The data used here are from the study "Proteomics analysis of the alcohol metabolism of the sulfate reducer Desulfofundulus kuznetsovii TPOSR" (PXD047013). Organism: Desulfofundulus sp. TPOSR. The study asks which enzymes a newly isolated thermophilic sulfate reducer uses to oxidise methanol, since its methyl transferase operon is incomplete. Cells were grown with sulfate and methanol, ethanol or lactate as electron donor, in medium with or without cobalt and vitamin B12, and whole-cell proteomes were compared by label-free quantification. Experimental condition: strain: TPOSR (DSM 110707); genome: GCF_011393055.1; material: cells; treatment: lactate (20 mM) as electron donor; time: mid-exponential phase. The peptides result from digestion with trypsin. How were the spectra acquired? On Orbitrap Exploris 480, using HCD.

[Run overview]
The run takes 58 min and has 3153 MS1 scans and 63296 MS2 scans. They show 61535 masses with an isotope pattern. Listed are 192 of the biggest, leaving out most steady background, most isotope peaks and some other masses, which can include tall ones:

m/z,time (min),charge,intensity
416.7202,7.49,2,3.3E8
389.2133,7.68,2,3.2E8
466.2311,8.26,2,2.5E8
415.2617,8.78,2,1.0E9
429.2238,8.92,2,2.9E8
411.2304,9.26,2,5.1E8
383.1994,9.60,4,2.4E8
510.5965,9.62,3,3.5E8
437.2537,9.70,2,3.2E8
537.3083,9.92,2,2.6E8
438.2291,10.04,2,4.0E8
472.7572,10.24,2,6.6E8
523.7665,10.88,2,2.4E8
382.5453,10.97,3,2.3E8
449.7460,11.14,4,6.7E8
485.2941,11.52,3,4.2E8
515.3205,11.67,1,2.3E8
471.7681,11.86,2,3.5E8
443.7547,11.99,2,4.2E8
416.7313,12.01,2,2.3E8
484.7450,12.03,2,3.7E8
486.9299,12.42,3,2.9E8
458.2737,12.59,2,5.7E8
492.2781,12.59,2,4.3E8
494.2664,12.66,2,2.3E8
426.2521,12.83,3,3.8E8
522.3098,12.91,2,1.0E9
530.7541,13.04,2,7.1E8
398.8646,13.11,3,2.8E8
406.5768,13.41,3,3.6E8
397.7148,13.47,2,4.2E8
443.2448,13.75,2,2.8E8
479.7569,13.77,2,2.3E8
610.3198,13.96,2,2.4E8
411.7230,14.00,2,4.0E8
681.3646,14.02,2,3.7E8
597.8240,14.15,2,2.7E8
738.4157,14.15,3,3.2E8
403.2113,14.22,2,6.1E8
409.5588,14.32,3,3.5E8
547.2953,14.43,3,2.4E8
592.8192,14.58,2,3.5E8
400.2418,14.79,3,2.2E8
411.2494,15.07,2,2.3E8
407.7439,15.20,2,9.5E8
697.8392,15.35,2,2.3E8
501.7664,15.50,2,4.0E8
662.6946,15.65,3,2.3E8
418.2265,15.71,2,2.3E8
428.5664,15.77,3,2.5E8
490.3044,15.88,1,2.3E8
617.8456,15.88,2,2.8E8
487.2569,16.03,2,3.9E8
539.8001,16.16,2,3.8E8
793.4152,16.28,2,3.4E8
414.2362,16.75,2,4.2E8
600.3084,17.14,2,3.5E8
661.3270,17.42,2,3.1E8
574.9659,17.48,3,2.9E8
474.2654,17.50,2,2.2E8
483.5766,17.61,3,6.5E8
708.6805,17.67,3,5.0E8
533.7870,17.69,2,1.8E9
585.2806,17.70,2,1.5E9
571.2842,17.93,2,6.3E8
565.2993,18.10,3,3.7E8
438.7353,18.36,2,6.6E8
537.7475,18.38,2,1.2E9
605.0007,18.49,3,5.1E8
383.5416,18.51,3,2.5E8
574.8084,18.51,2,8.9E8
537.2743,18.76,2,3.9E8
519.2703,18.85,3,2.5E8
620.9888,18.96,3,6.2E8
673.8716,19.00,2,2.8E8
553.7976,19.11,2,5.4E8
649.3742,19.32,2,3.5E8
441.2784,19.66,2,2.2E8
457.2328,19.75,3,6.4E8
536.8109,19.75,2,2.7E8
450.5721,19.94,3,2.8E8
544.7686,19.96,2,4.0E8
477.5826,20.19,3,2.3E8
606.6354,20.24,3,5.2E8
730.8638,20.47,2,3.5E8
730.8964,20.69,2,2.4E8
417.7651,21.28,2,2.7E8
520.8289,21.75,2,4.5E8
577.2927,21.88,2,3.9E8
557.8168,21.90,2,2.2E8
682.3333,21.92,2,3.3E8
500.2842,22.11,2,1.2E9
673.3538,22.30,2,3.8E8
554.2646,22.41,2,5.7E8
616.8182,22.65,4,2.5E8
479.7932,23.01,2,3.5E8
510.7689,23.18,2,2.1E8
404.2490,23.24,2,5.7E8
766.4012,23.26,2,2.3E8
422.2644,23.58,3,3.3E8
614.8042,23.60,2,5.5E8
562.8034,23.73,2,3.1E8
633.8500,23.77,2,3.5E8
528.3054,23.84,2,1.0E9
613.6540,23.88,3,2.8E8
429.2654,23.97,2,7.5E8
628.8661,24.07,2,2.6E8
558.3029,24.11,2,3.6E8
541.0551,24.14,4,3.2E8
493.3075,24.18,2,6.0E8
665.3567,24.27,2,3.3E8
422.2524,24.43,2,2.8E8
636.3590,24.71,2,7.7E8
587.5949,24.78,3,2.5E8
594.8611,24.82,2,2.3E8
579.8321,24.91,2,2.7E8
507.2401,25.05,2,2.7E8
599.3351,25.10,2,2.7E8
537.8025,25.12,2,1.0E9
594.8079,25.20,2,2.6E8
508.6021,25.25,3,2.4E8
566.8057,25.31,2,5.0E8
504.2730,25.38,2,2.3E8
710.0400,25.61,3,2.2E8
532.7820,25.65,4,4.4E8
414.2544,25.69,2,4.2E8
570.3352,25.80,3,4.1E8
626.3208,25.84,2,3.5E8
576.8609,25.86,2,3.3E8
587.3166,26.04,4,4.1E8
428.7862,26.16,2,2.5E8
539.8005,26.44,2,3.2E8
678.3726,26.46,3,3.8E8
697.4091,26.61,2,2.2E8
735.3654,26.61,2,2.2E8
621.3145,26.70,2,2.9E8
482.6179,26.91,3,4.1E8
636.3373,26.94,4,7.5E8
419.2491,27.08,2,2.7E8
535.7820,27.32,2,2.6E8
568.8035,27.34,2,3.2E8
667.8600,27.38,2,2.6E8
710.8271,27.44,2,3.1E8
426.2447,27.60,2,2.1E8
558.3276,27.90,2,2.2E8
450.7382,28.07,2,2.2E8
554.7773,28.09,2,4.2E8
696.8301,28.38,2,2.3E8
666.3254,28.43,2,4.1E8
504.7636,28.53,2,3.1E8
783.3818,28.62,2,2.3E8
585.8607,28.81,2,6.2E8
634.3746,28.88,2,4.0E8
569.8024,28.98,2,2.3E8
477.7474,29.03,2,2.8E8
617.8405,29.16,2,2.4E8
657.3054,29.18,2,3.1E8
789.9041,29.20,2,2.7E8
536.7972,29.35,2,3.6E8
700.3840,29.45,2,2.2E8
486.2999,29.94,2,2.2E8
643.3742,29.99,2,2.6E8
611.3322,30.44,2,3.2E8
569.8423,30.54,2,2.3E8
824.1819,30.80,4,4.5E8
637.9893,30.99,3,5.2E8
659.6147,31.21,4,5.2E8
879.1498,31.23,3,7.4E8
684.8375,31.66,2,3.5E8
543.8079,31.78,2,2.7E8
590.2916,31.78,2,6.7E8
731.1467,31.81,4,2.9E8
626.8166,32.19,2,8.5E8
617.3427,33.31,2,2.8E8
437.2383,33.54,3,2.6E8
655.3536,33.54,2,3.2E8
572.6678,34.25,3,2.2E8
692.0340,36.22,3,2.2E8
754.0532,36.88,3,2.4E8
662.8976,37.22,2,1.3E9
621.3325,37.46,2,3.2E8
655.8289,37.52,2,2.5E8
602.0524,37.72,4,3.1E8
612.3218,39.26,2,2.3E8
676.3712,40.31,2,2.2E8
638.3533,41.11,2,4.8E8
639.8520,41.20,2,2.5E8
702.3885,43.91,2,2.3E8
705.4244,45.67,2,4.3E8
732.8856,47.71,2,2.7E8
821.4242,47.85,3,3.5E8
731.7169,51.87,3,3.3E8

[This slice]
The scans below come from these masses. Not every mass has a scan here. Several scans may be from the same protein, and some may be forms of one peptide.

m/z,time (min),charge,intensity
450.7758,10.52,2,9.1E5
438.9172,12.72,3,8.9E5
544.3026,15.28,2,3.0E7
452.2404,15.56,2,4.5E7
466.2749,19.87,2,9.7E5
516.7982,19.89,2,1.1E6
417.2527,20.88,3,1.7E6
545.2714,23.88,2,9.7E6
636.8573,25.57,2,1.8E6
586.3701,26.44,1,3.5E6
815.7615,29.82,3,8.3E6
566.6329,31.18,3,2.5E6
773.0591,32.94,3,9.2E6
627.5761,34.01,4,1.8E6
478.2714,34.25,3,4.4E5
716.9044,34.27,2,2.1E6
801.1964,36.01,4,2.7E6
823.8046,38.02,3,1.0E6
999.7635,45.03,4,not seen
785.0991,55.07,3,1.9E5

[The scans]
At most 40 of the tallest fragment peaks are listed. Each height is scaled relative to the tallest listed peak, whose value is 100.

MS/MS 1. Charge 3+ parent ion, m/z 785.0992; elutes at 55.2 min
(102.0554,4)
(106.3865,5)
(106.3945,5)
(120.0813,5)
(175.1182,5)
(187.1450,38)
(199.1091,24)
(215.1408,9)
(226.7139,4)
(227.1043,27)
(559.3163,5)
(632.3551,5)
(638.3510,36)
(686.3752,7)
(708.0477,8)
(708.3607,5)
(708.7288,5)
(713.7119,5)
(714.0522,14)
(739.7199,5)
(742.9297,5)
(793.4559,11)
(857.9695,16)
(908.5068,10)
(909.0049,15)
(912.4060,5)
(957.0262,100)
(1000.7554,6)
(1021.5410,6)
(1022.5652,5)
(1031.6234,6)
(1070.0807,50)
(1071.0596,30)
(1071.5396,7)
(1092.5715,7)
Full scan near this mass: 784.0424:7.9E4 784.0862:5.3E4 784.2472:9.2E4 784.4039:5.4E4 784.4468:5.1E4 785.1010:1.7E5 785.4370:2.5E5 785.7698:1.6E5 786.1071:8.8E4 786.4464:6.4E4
Proposed sequence: TIPEPTETIELIVSLADEARR [strong, 90%]
Annotation:
102.06: imm(E)
175.12: y1
187.15: a2
199.11: internal-PT
215.14: b2
227.10: internal-PE
686.38: y12²⁺
742.93: y13²⁺
793.46: y14²⁺
857.97: y15²⁺
908.51: y16²⁺
909.00: y16²⁺ iso1
957.03: y17²⁺
1021.54: y18²⁺
1070.08: y19²⁺

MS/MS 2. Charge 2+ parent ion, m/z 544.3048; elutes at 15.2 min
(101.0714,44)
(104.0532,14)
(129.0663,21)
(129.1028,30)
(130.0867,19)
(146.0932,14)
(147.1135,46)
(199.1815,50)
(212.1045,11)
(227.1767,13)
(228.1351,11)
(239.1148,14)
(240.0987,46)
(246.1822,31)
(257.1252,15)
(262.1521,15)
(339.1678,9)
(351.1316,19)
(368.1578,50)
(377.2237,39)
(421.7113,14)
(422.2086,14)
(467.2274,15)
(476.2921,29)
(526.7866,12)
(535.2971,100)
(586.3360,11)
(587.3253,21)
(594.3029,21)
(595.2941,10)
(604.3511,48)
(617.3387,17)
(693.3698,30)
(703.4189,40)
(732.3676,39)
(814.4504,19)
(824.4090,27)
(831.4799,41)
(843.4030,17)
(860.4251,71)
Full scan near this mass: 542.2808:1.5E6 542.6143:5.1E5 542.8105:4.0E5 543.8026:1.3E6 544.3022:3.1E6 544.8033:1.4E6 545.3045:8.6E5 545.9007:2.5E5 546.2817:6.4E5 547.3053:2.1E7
Proposed sequence: QQQVQVMVK [very strong, 99%]
Annotation:
101.07: a1
104.05: imm(M)
129.10: y1-H2O
130.09: y1-NH3
147.11: y1
228.14: internal-QV
239.11: b2-H2O
240.10: b2-NH3
246.18: y2
257.13: b2
368.16: b3-NH3
377.22: y3
467.23: b4-NH3
476.29: y4
535.30: prec-H2O²⁺
587.33: y5-NH3
594.30: b5-H2O
604.35: y5
693.37: b6-H2O
703.42: y6
814.45: y7-NH3
824.41: b7-H2O
831.48: y7

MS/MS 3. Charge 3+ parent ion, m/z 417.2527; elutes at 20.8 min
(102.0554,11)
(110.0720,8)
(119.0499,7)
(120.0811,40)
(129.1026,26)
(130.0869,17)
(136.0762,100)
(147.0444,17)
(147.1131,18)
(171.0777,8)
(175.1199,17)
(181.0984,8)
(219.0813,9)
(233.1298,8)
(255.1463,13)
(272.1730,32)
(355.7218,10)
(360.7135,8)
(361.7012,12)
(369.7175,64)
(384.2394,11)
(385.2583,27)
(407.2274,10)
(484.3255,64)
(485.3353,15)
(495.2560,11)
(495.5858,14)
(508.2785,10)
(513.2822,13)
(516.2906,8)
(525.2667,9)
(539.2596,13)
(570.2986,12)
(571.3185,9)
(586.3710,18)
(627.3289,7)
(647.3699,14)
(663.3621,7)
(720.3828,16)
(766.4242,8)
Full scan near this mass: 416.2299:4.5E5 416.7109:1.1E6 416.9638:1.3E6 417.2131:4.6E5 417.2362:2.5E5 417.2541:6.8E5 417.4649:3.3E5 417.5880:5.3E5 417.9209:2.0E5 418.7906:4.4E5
Proposed sequence: RGVAEGT(-h2o)IVIPR [strong, 85%]; alternatively another sequence or form [very weak, 15%]
Annotation:
102.06: imm(E)
175.12: y1
255.15: y2-NH3
272.17: y2
384.24: b4
385.26: y3
484.33: y4
513.28: b5
570.30: b6
766.42: b8

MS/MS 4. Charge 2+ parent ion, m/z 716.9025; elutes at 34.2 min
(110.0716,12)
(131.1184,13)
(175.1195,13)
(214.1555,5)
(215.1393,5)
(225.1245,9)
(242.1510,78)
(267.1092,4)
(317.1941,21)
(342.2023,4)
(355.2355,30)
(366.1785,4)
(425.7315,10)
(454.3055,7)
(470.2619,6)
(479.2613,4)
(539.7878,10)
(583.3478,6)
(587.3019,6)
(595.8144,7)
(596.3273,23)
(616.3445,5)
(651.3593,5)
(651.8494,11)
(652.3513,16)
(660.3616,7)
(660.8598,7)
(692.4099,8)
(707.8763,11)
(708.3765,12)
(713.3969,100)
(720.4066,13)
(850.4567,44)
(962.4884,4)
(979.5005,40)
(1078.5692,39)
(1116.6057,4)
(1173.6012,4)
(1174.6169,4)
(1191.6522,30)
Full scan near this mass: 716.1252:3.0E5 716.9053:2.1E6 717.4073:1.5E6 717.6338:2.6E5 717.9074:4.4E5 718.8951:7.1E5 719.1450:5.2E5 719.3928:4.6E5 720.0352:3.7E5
Proposed sequence: IQIVEHPALDAAR [very strong, 99%]
Annotation:
110.07: imm(H)
175.12: y1
214.16: a2
225.12: b2-NH3
242.15: b2
267.11: internal-EH
317.19: y3
342.20: internal-IVE
355.24: b3
366.18: internal-VEH
425.73: y8²⁺
454.31: b4
470.26: internal-QIVE
479.26: internal-IVEH
539.79: y10²⁺
583.35: b5
596.33: y11²⁺
616.34: y6
651.36: y12-H2O²⁺
651.85: y12-NH3²⁺
652.35: y12-NH3²⁺ iso1
660.36: y12²⁺
660.86: y12²⁺ iso1
692.41: a6
713.40: y7
720.41: b6
850.46: y8
979.50: y9
1078.57: y10
1116.61: b10
1174.62: y11-NH3
1191.65: y11

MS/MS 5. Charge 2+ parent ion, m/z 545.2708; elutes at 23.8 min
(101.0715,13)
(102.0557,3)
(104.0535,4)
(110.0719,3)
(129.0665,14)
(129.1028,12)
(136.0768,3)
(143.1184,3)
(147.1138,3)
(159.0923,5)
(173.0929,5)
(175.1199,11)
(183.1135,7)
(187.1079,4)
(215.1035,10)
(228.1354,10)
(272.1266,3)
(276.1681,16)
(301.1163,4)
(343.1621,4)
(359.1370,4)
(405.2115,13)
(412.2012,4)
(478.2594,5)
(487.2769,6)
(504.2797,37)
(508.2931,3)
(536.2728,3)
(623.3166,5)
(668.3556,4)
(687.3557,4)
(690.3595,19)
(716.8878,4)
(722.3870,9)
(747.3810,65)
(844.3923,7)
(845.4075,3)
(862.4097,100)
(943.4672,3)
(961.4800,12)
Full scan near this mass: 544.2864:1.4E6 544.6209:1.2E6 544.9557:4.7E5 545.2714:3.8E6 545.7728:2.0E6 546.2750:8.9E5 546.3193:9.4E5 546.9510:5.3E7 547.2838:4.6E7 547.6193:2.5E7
Proposed sequence: GAVDGWVETR [moderate, 75%]; alternatively another sequence or form [very weak, 25%]
Annotation:
101.07: a2
102.06: imm(E)
129.07: b2
159.09: imm(W)
175.12: y1
187.11: internal-VD-CO
215.10: internal-VD
228.14: b3
272.13: internal-VDG
276.17: y2
343.16: b4
359.14: internal-DGW
405.21: y3
504.28: y4
536.27: prec-H2O²⁺
690.36: y5
747.38: y6
844.39: y7-H2O
862.41: y7
943.47: y8-H2O
961.48: y8

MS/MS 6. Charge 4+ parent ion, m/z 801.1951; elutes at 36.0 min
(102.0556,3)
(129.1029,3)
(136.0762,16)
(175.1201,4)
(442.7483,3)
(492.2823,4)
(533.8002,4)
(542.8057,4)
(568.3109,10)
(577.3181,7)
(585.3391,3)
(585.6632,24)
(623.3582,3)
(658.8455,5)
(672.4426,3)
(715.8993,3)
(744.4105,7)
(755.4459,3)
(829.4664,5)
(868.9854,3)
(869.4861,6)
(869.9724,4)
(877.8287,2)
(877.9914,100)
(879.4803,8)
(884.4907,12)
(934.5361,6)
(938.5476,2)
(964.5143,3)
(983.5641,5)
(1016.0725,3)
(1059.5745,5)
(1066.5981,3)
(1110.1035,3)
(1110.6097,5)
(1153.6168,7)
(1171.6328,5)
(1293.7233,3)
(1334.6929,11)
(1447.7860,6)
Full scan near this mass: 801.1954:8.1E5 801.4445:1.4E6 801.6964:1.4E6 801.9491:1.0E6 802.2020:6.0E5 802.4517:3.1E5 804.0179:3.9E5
Proposed sequence: VRLTNGIEVTSYIPGIGHNLQEHSVVLVR selected as M+1 [strong, 90%]
Annotation:
102.06: imm(E)
136.08: imm(Y)
175.12: y1
533.80: y9²⁺
577.32: b11-NH3²⁺
585.66: y16³⁺
623.36: y17³⁺
658.85: b12-NH3²⁺
672.44: y6
715.90: y12²⁺
744.41: y13²⁺
829.47: y15²⁺
868.99: y16-H2O²⁺
869.49: y16-NH3²⁺
877.99: y16²⁺
934.54: y17²⁺
938.55: y8
1016.07: y18²⁺
1059.57: y19²⁺
1066.60: y9
1110.10: y20²⁺
1110.61: y20²⁺ iso1
1153.62: b11-NH3
1293.72: y11

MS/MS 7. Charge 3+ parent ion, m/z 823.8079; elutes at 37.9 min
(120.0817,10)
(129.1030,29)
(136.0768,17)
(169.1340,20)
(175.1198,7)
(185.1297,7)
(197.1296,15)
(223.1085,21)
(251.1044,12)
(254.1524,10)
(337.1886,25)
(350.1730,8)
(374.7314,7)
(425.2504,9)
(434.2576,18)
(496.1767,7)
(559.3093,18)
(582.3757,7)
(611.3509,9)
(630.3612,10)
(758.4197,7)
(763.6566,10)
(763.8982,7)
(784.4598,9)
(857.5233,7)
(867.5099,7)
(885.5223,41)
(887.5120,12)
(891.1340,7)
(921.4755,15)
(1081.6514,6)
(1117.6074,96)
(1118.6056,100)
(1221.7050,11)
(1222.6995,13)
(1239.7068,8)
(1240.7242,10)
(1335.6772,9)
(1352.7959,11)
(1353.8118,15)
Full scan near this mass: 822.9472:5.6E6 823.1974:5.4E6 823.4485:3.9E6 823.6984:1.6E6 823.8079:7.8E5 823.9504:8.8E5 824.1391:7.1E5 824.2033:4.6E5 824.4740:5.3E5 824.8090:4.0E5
Proposed sequence: RAVLAATTTPVGTLPVYQALAEAR [strong, 90%]
Annotation:
136.08: imm(Y)
169.13: internal-PV-CO
175.12: y1
185.13: internal-LA
197.13: internal-PV
254.15: internal-PVG
434.26: b9-H2O²⁺
559.31: y10²⁺
582.38: b6
611.35: b13-H2O²⁺
630.36: y6
758.42: y7
857.52: a9
867.51: b9-H2O
885.52: b9
921.48: y8
1081.65: b11
1117.61: y10
1118.61: y10 iso1
1221.71: b13-H2O
1222.70: b13-NH3
1239.71: b13
1352.80: b14

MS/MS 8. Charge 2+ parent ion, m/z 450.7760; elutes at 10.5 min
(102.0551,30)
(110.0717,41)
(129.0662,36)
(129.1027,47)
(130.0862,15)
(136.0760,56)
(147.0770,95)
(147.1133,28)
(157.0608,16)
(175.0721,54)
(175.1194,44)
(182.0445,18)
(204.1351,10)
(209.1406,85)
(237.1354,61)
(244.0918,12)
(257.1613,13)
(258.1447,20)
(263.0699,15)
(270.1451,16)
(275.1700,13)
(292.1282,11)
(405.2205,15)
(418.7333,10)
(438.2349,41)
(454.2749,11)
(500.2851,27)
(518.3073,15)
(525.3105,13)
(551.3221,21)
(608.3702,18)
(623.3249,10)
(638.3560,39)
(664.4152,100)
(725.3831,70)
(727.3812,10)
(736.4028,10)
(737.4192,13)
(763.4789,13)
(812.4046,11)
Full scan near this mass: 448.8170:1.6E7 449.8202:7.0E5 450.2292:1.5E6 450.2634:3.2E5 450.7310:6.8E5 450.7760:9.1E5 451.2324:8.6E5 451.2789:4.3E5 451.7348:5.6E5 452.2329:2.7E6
Proposed sequence: HVPLGHLK [very strong, 98%]
Annotation:
110.07: imm(H)
129.10: y1-H2O
130.09: y1-NH3
147.11: y1
209.14: a2
237.14: b2
454.27: y4
518.31: internal-PLGHL
664.42: y6
763.48: y7

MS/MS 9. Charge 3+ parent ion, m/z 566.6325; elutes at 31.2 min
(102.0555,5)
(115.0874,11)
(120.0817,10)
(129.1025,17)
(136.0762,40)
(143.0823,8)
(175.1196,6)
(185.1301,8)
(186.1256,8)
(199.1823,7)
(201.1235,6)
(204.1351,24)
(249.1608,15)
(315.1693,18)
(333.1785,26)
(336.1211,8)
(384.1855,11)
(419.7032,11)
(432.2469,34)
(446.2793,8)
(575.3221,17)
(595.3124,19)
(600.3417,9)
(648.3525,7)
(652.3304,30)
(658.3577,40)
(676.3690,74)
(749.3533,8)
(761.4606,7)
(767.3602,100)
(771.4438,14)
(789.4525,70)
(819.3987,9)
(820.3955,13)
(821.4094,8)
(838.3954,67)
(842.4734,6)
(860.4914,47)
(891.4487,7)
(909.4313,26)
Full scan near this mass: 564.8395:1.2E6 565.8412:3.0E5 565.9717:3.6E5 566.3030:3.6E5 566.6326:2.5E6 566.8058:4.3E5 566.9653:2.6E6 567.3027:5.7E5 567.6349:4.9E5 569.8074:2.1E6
Proposed sequence: KGFLETLAAN(deam)GYVEGK [very strong, 99%]
Annotation:
102.06: imm(E)
115.09: internal-AA-CO
120.08: imm(F)
129.10: y1-H2O
136.08: imm(Y)
143.08: internal-AA
185.13: internal-LA
186.13: b2
204.14: y2
315.17: y3-H2O
333.18: y3
336.12: internal-N(deam)GY
384.19: y7²⁺
419.70: y8²⁺
432.25: y4
446.28: b4
575.32: b5
595.31: y5
652.33: y6
658.36: b6-H2O
676.37: b6
749.35: y7-H2O
761.46: a7
767.36: y7
771.44: b7-H2O
789.45: b7
820.40: y8-H2O
838.40: y8
842.47: b8-H2O
860.49: b8
909.43: y9

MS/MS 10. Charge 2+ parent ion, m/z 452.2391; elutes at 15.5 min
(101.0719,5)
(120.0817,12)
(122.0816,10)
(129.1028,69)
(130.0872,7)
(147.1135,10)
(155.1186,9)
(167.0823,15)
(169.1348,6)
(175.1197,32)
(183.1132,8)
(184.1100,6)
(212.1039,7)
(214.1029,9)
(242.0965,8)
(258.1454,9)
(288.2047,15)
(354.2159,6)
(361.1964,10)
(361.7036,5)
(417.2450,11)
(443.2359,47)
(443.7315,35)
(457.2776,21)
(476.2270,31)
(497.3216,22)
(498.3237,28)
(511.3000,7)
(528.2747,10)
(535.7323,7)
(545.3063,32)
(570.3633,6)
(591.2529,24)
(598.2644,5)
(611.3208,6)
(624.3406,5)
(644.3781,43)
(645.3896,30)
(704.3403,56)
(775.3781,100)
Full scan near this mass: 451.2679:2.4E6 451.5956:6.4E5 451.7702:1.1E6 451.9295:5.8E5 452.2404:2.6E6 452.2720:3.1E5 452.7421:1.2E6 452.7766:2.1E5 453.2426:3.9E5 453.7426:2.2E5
Proposed sequence: KALDWDR [very strong, 99%]
Annotation:
175.12: y1
183.11: b2-NH3
443.24: prec-H2O²⁺
443.73: prec-NH3²⁺
476.23: y3
591.25: y4
704.34: y5
775.38: y6

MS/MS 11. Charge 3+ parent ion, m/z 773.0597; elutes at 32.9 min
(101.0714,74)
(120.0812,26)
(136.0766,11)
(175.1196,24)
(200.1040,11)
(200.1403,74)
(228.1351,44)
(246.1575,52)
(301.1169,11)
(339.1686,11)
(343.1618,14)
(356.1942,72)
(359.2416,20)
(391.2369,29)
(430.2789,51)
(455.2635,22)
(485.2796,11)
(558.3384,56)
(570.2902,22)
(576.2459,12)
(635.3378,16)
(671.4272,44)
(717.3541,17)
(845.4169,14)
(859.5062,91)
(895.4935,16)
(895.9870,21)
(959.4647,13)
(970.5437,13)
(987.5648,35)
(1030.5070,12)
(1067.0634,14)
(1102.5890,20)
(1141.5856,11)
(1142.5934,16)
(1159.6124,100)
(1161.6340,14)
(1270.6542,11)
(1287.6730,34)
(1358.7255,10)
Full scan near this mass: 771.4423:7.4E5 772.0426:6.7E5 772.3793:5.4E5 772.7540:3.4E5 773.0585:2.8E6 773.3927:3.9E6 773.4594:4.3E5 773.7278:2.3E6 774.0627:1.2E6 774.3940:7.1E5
Proposed sequence: NLQVDFQNAQGDQSTLQAIAR [very strong, 99%]
Annotation:
101.07: imm(Q)
120.08: imm(F)
175.12: y1
200.10: internal-AQ
200.14: a2
228.14: b2
246.16: y2
301.12: internal-QGD
339.17: b3-NH3
343.16: internal-QVD
356.19: b3
359.24: y3
430.28: y4
455.26: b4
485.28: y9-H2O²⁺
558.34: y5
570.29: b5
635.34: y12-H2O²⁺
671.43: y6
717.35: b6
845.42: b7
859.51: y8
959.46: b8
970.54: y9-NH3
987.56: y9
1030.51: b9
1102.59: y10
1142.59: y11-NH3
1159.61: y11
1270.65: y12-NH3
1287.67: y12

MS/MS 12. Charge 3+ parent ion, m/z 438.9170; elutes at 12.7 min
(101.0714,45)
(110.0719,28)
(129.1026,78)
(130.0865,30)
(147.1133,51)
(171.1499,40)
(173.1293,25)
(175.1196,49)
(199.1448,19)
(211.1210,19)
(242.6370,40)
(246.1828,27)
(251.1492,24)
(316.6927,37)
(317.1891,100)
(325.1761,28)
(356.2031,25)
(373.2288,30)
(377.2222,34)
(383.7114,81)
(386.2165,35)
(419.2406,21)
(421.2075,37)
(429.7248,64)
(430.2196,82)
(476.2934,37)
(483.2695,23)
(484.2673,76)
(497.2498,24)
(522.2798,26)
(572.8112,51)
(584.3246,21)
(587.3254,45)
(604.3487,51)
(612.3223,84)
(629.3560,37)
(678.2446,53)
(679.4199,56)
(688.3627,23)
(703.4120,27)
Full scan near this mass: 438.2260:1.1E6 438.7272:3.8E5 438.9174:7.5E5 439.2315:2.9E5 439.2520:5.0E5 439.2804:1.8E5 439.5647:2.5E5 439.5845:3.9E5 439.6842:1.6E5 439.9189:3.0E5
Compared with scan 2, this peptide measures about 227.13 Da heavier. Recurring here: scan 2's y1, y2, y3, y4, y5 and y6. Moved by the same mass: scan 2's b2 to 484.27 (b4 here).
Proposed sequence: ARQQQVQVMVK [very strong, 99%]
Annotation:
101.07: imm(Q)
129.10: y1-H2O
130.09: y1-NH3
147.11: y1
211.12: b2-NH3
242.64: b4²⁺
246.18: y2
356.20: b3
377.22: y3
476.29: y4
484.27: b4
584.32: a5
587.33: y5-NH3
604.35: y5
612.32: b5
703.41: y6

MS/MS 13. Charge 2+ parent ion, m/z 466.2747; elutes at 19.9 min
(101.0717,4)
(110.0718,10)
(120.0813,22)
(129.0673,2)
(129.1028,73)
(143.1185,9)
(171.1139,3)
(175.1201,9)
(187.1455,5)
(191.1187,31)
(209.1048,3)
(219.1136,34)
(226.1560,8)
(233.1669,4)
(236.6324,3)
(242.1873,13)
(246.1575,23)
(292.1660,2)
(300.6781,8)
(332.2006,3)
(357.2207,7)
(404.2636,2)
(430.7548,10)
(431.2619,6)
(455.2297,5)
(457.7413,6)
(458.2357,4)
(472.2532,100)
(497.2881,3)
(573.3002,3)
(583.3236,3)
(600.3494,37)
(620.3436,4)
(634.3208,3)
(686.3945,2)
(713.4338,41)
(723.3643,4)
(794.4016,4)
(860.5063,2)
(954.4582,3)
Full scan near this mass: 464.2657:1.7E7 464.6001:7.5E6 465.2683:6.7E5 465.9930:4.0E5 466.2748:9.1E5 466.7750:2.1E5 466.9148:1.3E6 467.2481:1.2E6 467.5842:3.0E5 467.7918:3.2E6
Proposed sequence: AFLKPEAR [very strong, 99%]
Annotation:
120.08: imm(F)
175.12: y1
191.12: a2
219.11: b2
226.16: internal-KP
236.63: y4²⁺
242.19: internal-LK
246.16: y2
292.17: y5-NH3²⁺
300.68: y5²⁺
332.20: b3
357.22: y6²⁺
430.75: y7²⁺
455.23: y4-NH3
472.25: y4
583.32: y5-NH3
600.35: y5
686.39: b6
713.43: y6
860.51: y7

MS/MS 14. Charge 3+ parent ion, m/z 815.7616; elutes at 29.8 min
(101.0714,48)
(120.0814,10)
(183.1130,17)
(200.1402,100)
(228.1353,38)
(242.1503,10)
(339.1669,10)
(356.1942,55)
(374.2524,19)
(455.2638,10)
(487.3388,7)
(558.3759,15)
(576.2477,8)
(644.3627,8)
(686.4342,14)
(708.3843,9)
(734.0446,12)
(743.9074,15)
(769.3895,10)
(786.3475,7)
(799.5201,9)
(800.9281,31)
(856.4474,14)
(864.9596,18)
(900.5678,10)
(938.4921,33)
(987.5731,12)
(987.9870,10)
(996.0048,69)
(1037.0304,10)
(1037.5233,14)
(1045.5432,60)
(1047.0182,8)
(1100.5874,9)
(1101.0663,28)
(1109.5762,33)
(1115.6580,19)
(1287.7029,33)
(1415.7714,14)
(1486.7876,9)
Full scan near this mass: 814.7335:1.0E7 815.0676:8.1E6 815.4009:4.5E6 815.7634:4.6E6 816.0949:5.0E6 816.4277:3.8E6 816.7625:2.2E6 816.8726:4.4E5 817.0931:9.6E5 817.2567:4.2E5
Relative to scan 11, the neutral mass is about 128.11 Da heavier. The peaks in common include that scan's b2, b3 and b4. Moved by the same mass: scan 11's y3 to 487.34 (y4 here), y4 to 558.38 (y5 here), y5 to 686.43 (y6 here), y6 to 799.52 (y7 here), y9 to 1115.66 (y10 here).
Proposed sequence: NLQVDFQNAQGDQSTLQAIARK [very strong, 99%]
Annotation:
101.07: imm(Q)
120.08: imm(F)
200.14: a2
228.14: b2
242.15: internal-LQ
339.17: b3-NH3
356.19: b3
374.25: y3
455.26: b4
487.34: y4
558.38: y5
644.36: y12²⁺
686.43: y6
708.38: y13²⁺
743.91: y14²⁺
799.52: y7
800.93: y15²⁺
856.45: y16-NH3²⁺
864.96: y16²⁺
900.57: y8
938.49: y17²⁺
996.00: y18²⁺
1037.03: y19-NH3²⁺
1037.52: y19-NH3²⁺ iso1
1045.54: y19²⁺
1101.07: y20-NH3²⁺
1109.58: y20²⁺
1115.66: y10
1287.70: y12
1415.77: y13

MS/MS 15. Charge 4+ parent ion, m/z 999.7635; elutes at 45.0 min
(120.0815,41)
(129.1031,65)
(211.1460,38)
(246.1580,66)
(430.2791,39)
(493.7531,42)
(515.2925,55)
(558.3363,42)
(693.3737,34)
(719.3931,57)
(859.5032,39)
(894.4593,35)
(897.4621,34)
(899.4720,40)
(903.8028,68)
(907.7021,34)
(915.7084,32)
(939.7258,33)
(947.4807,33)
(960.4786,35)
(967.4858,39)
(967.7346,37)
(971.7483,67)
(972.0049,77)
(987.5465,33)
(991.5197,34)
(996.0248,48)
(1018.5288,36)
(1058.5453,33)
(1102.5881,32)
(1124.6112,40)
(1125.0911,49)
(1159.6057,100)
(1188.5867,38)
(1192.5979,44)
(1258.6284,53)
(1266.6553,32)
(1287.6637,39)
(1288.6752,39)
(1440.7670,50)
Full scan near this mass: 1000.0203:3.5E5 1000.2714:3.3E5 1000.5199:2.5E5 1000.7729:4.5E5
Against scan 11, this peptide measures about 1678.87 Da heavier. The peaks in common include that scan's y2, y4, y5, y8, y9, y10, y11 and y12.
Proposed sequence: KGFLETLAAN(deam)GYVEGKNLQVDFQNAQGDQSTLQAIAR [strong, 85%]; alternatively another sequence or form [very weak, 15%]
Annotation:
120.08: imm(F)
246.16: y2
430.28: y4
558.34: y5
859.50: y8
897.46: b17²⁺
903.80: b25³⁺
967.73: y36⁴⁺
987.55: y9
1058.55: b20-H2O²⁺
1102.59: y10
1125.09: b21²⁺
1159.61: y11
1266.66: b12
1287.66: y12
1288.68: y12 iso1

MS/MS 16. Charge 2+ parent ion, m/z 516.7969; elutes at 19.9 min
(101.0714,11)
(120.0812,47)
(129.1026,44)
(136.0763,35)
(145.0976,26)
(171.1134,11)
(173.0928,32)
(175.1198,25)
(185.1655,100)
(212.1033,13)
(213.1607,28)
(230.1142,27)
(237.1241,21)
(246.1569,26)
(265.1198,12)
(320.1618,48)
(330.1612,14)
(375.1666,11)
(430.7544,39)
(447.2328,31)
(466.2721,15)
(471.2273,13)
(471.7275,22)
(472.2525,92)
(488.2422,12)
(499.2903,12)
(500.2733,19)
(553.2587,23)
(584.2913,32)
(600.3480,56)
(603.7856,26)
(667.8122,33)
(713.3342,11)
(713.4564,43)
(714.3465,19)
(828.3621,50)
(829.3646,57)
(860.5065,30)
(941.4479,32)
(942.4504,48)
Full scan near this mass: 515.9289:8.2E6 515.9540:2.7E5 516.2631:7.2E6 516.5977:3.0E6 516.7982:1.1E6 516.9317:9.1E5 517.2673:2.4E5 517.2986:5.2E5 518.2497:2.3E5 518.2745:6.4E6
Compared with scan 13, this peptide measures about 101.04 Da heavier. The two peak together, so the shorter may have broken off the longer in the ion source. Shared peaks include scan 13's y1, y2, y4, y5, y7 and y7²⁺. Moved by the same mass: that scan's b2 to 320.16 (b3 here).
Proposed sequence: TAFLKPEAR [very strong, 99%]
Annotation:
120.08: imm(F)
145.10: a2
173.09: b2
175.12: y1
246.16: y2
320.16: b3
430.75: y7²⁺
466.27: y8²⁺
472.25: y4
600.35: y5
860.51: y7

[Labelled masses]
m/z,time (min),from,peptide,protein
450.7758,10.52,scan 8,HVPLGHLK,Phosphomethylpyrimidine synthase (A0A1M6M6L5)
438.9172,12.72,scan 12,ARQQQVQVMVK,Phosphomethylpyrimidine synthase (A0A1M6M6L5)
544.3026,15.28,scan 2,QQQVQVMVK,Phosphomethylpyrimidine synthase (A0A1M6M6L5)
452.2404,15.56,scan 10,KALDWDR,Phosphomethylpyrimidine synthase (A0A1M6M6L5)
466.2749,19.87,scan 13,AFLKPEAR,Chemotaxis protein MotA (A0A1M6K0W3)
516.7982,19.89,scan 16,TAFLKPEAR,Chemotaxis protein MotA (A0A1M6K0W3)
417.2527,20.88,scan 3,RGVAEGT(-h2o)IVIPR,Phosphomethylpyrimidine synthase (A0A1M6M6L5)
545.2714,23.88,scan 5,GAVDGWVETR (uncertain),-
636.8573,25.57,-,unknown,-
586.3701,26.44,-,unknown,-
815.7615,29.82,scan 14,NLQVDFQNAQGDQSTLQAIARK,Putative ABC transport system substrate-binding protein (A0A1M6JRJ3)
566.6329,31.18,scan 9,KGFLETLAAN(deam)GYVEGK,Putative ABC transport system substrate-binding protein (A0A1M6JRJ3)
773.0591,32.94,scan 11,NLQVDFQNAQGDQSTLQAIAR,Putative ABC transport system substrate-binding protein (A0A1M6JRJ3)
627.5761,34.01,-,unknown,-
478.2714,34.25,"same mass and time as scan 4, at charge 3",IQIVEHPALDAAR,Putative ABC transport system substrate-binding protein (A0A1M6JRJ3)
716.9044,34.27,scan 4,IQIVEHPALDAAR,Putative ABC transport system substrate-binding protein (A0A1M6JRJ3)
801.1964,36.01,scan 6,VRLTNGIEVTSYIPGIGHNLQEHSVVLVR selected as M+1,rpsL
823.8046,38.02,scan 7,RAVLAATTTPVGTLPVYQALAEAR,Phosphomethylpyrimidine synthase (A0A1M6M6L5)
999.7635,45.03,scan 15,KGFLETLAAN(deam)GYVEGKNLQVDFQNAQGDQSTLQAIAR,Putative ABC transport system substrate-binding protein (A0A1M6JRJ3)
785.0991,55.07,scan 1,TIPEPTETIELIVSLADEARR,Chemotaxis protein MotA (A0A1M6K0W3)

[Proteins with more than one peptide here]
- Scans 1, 13 and 16: 3 peptides of Chemotaxis protein MotA (SAMN02745219_02754, A0A1M6K0W3, Desulfofundulus thermosubterraneus). These scans cover residues 69-89 and 241-249 of its 259 residues.
- Scans 2, 3, 7, 8, 10 and 12: 6 peptides of Phosphomethylpyrimidine synthase (SAMN02745219_03344, A0A1M6M6L5, Desulfofundulus thermosubterraneus). These scans cover residues 33-44, 109-132, 256-266, 270-277 and 377-383 of its 432 residues.
- Scans 4, 9, 11, 14 and 15: 5 peptides of Putative ABC transport system substrate-binding protein (SAMN02745219_02680, A0A1M6JRJ3, Desulfofundulus thermosubterraneus). These scans cover residues 41-91 of its 330 residues.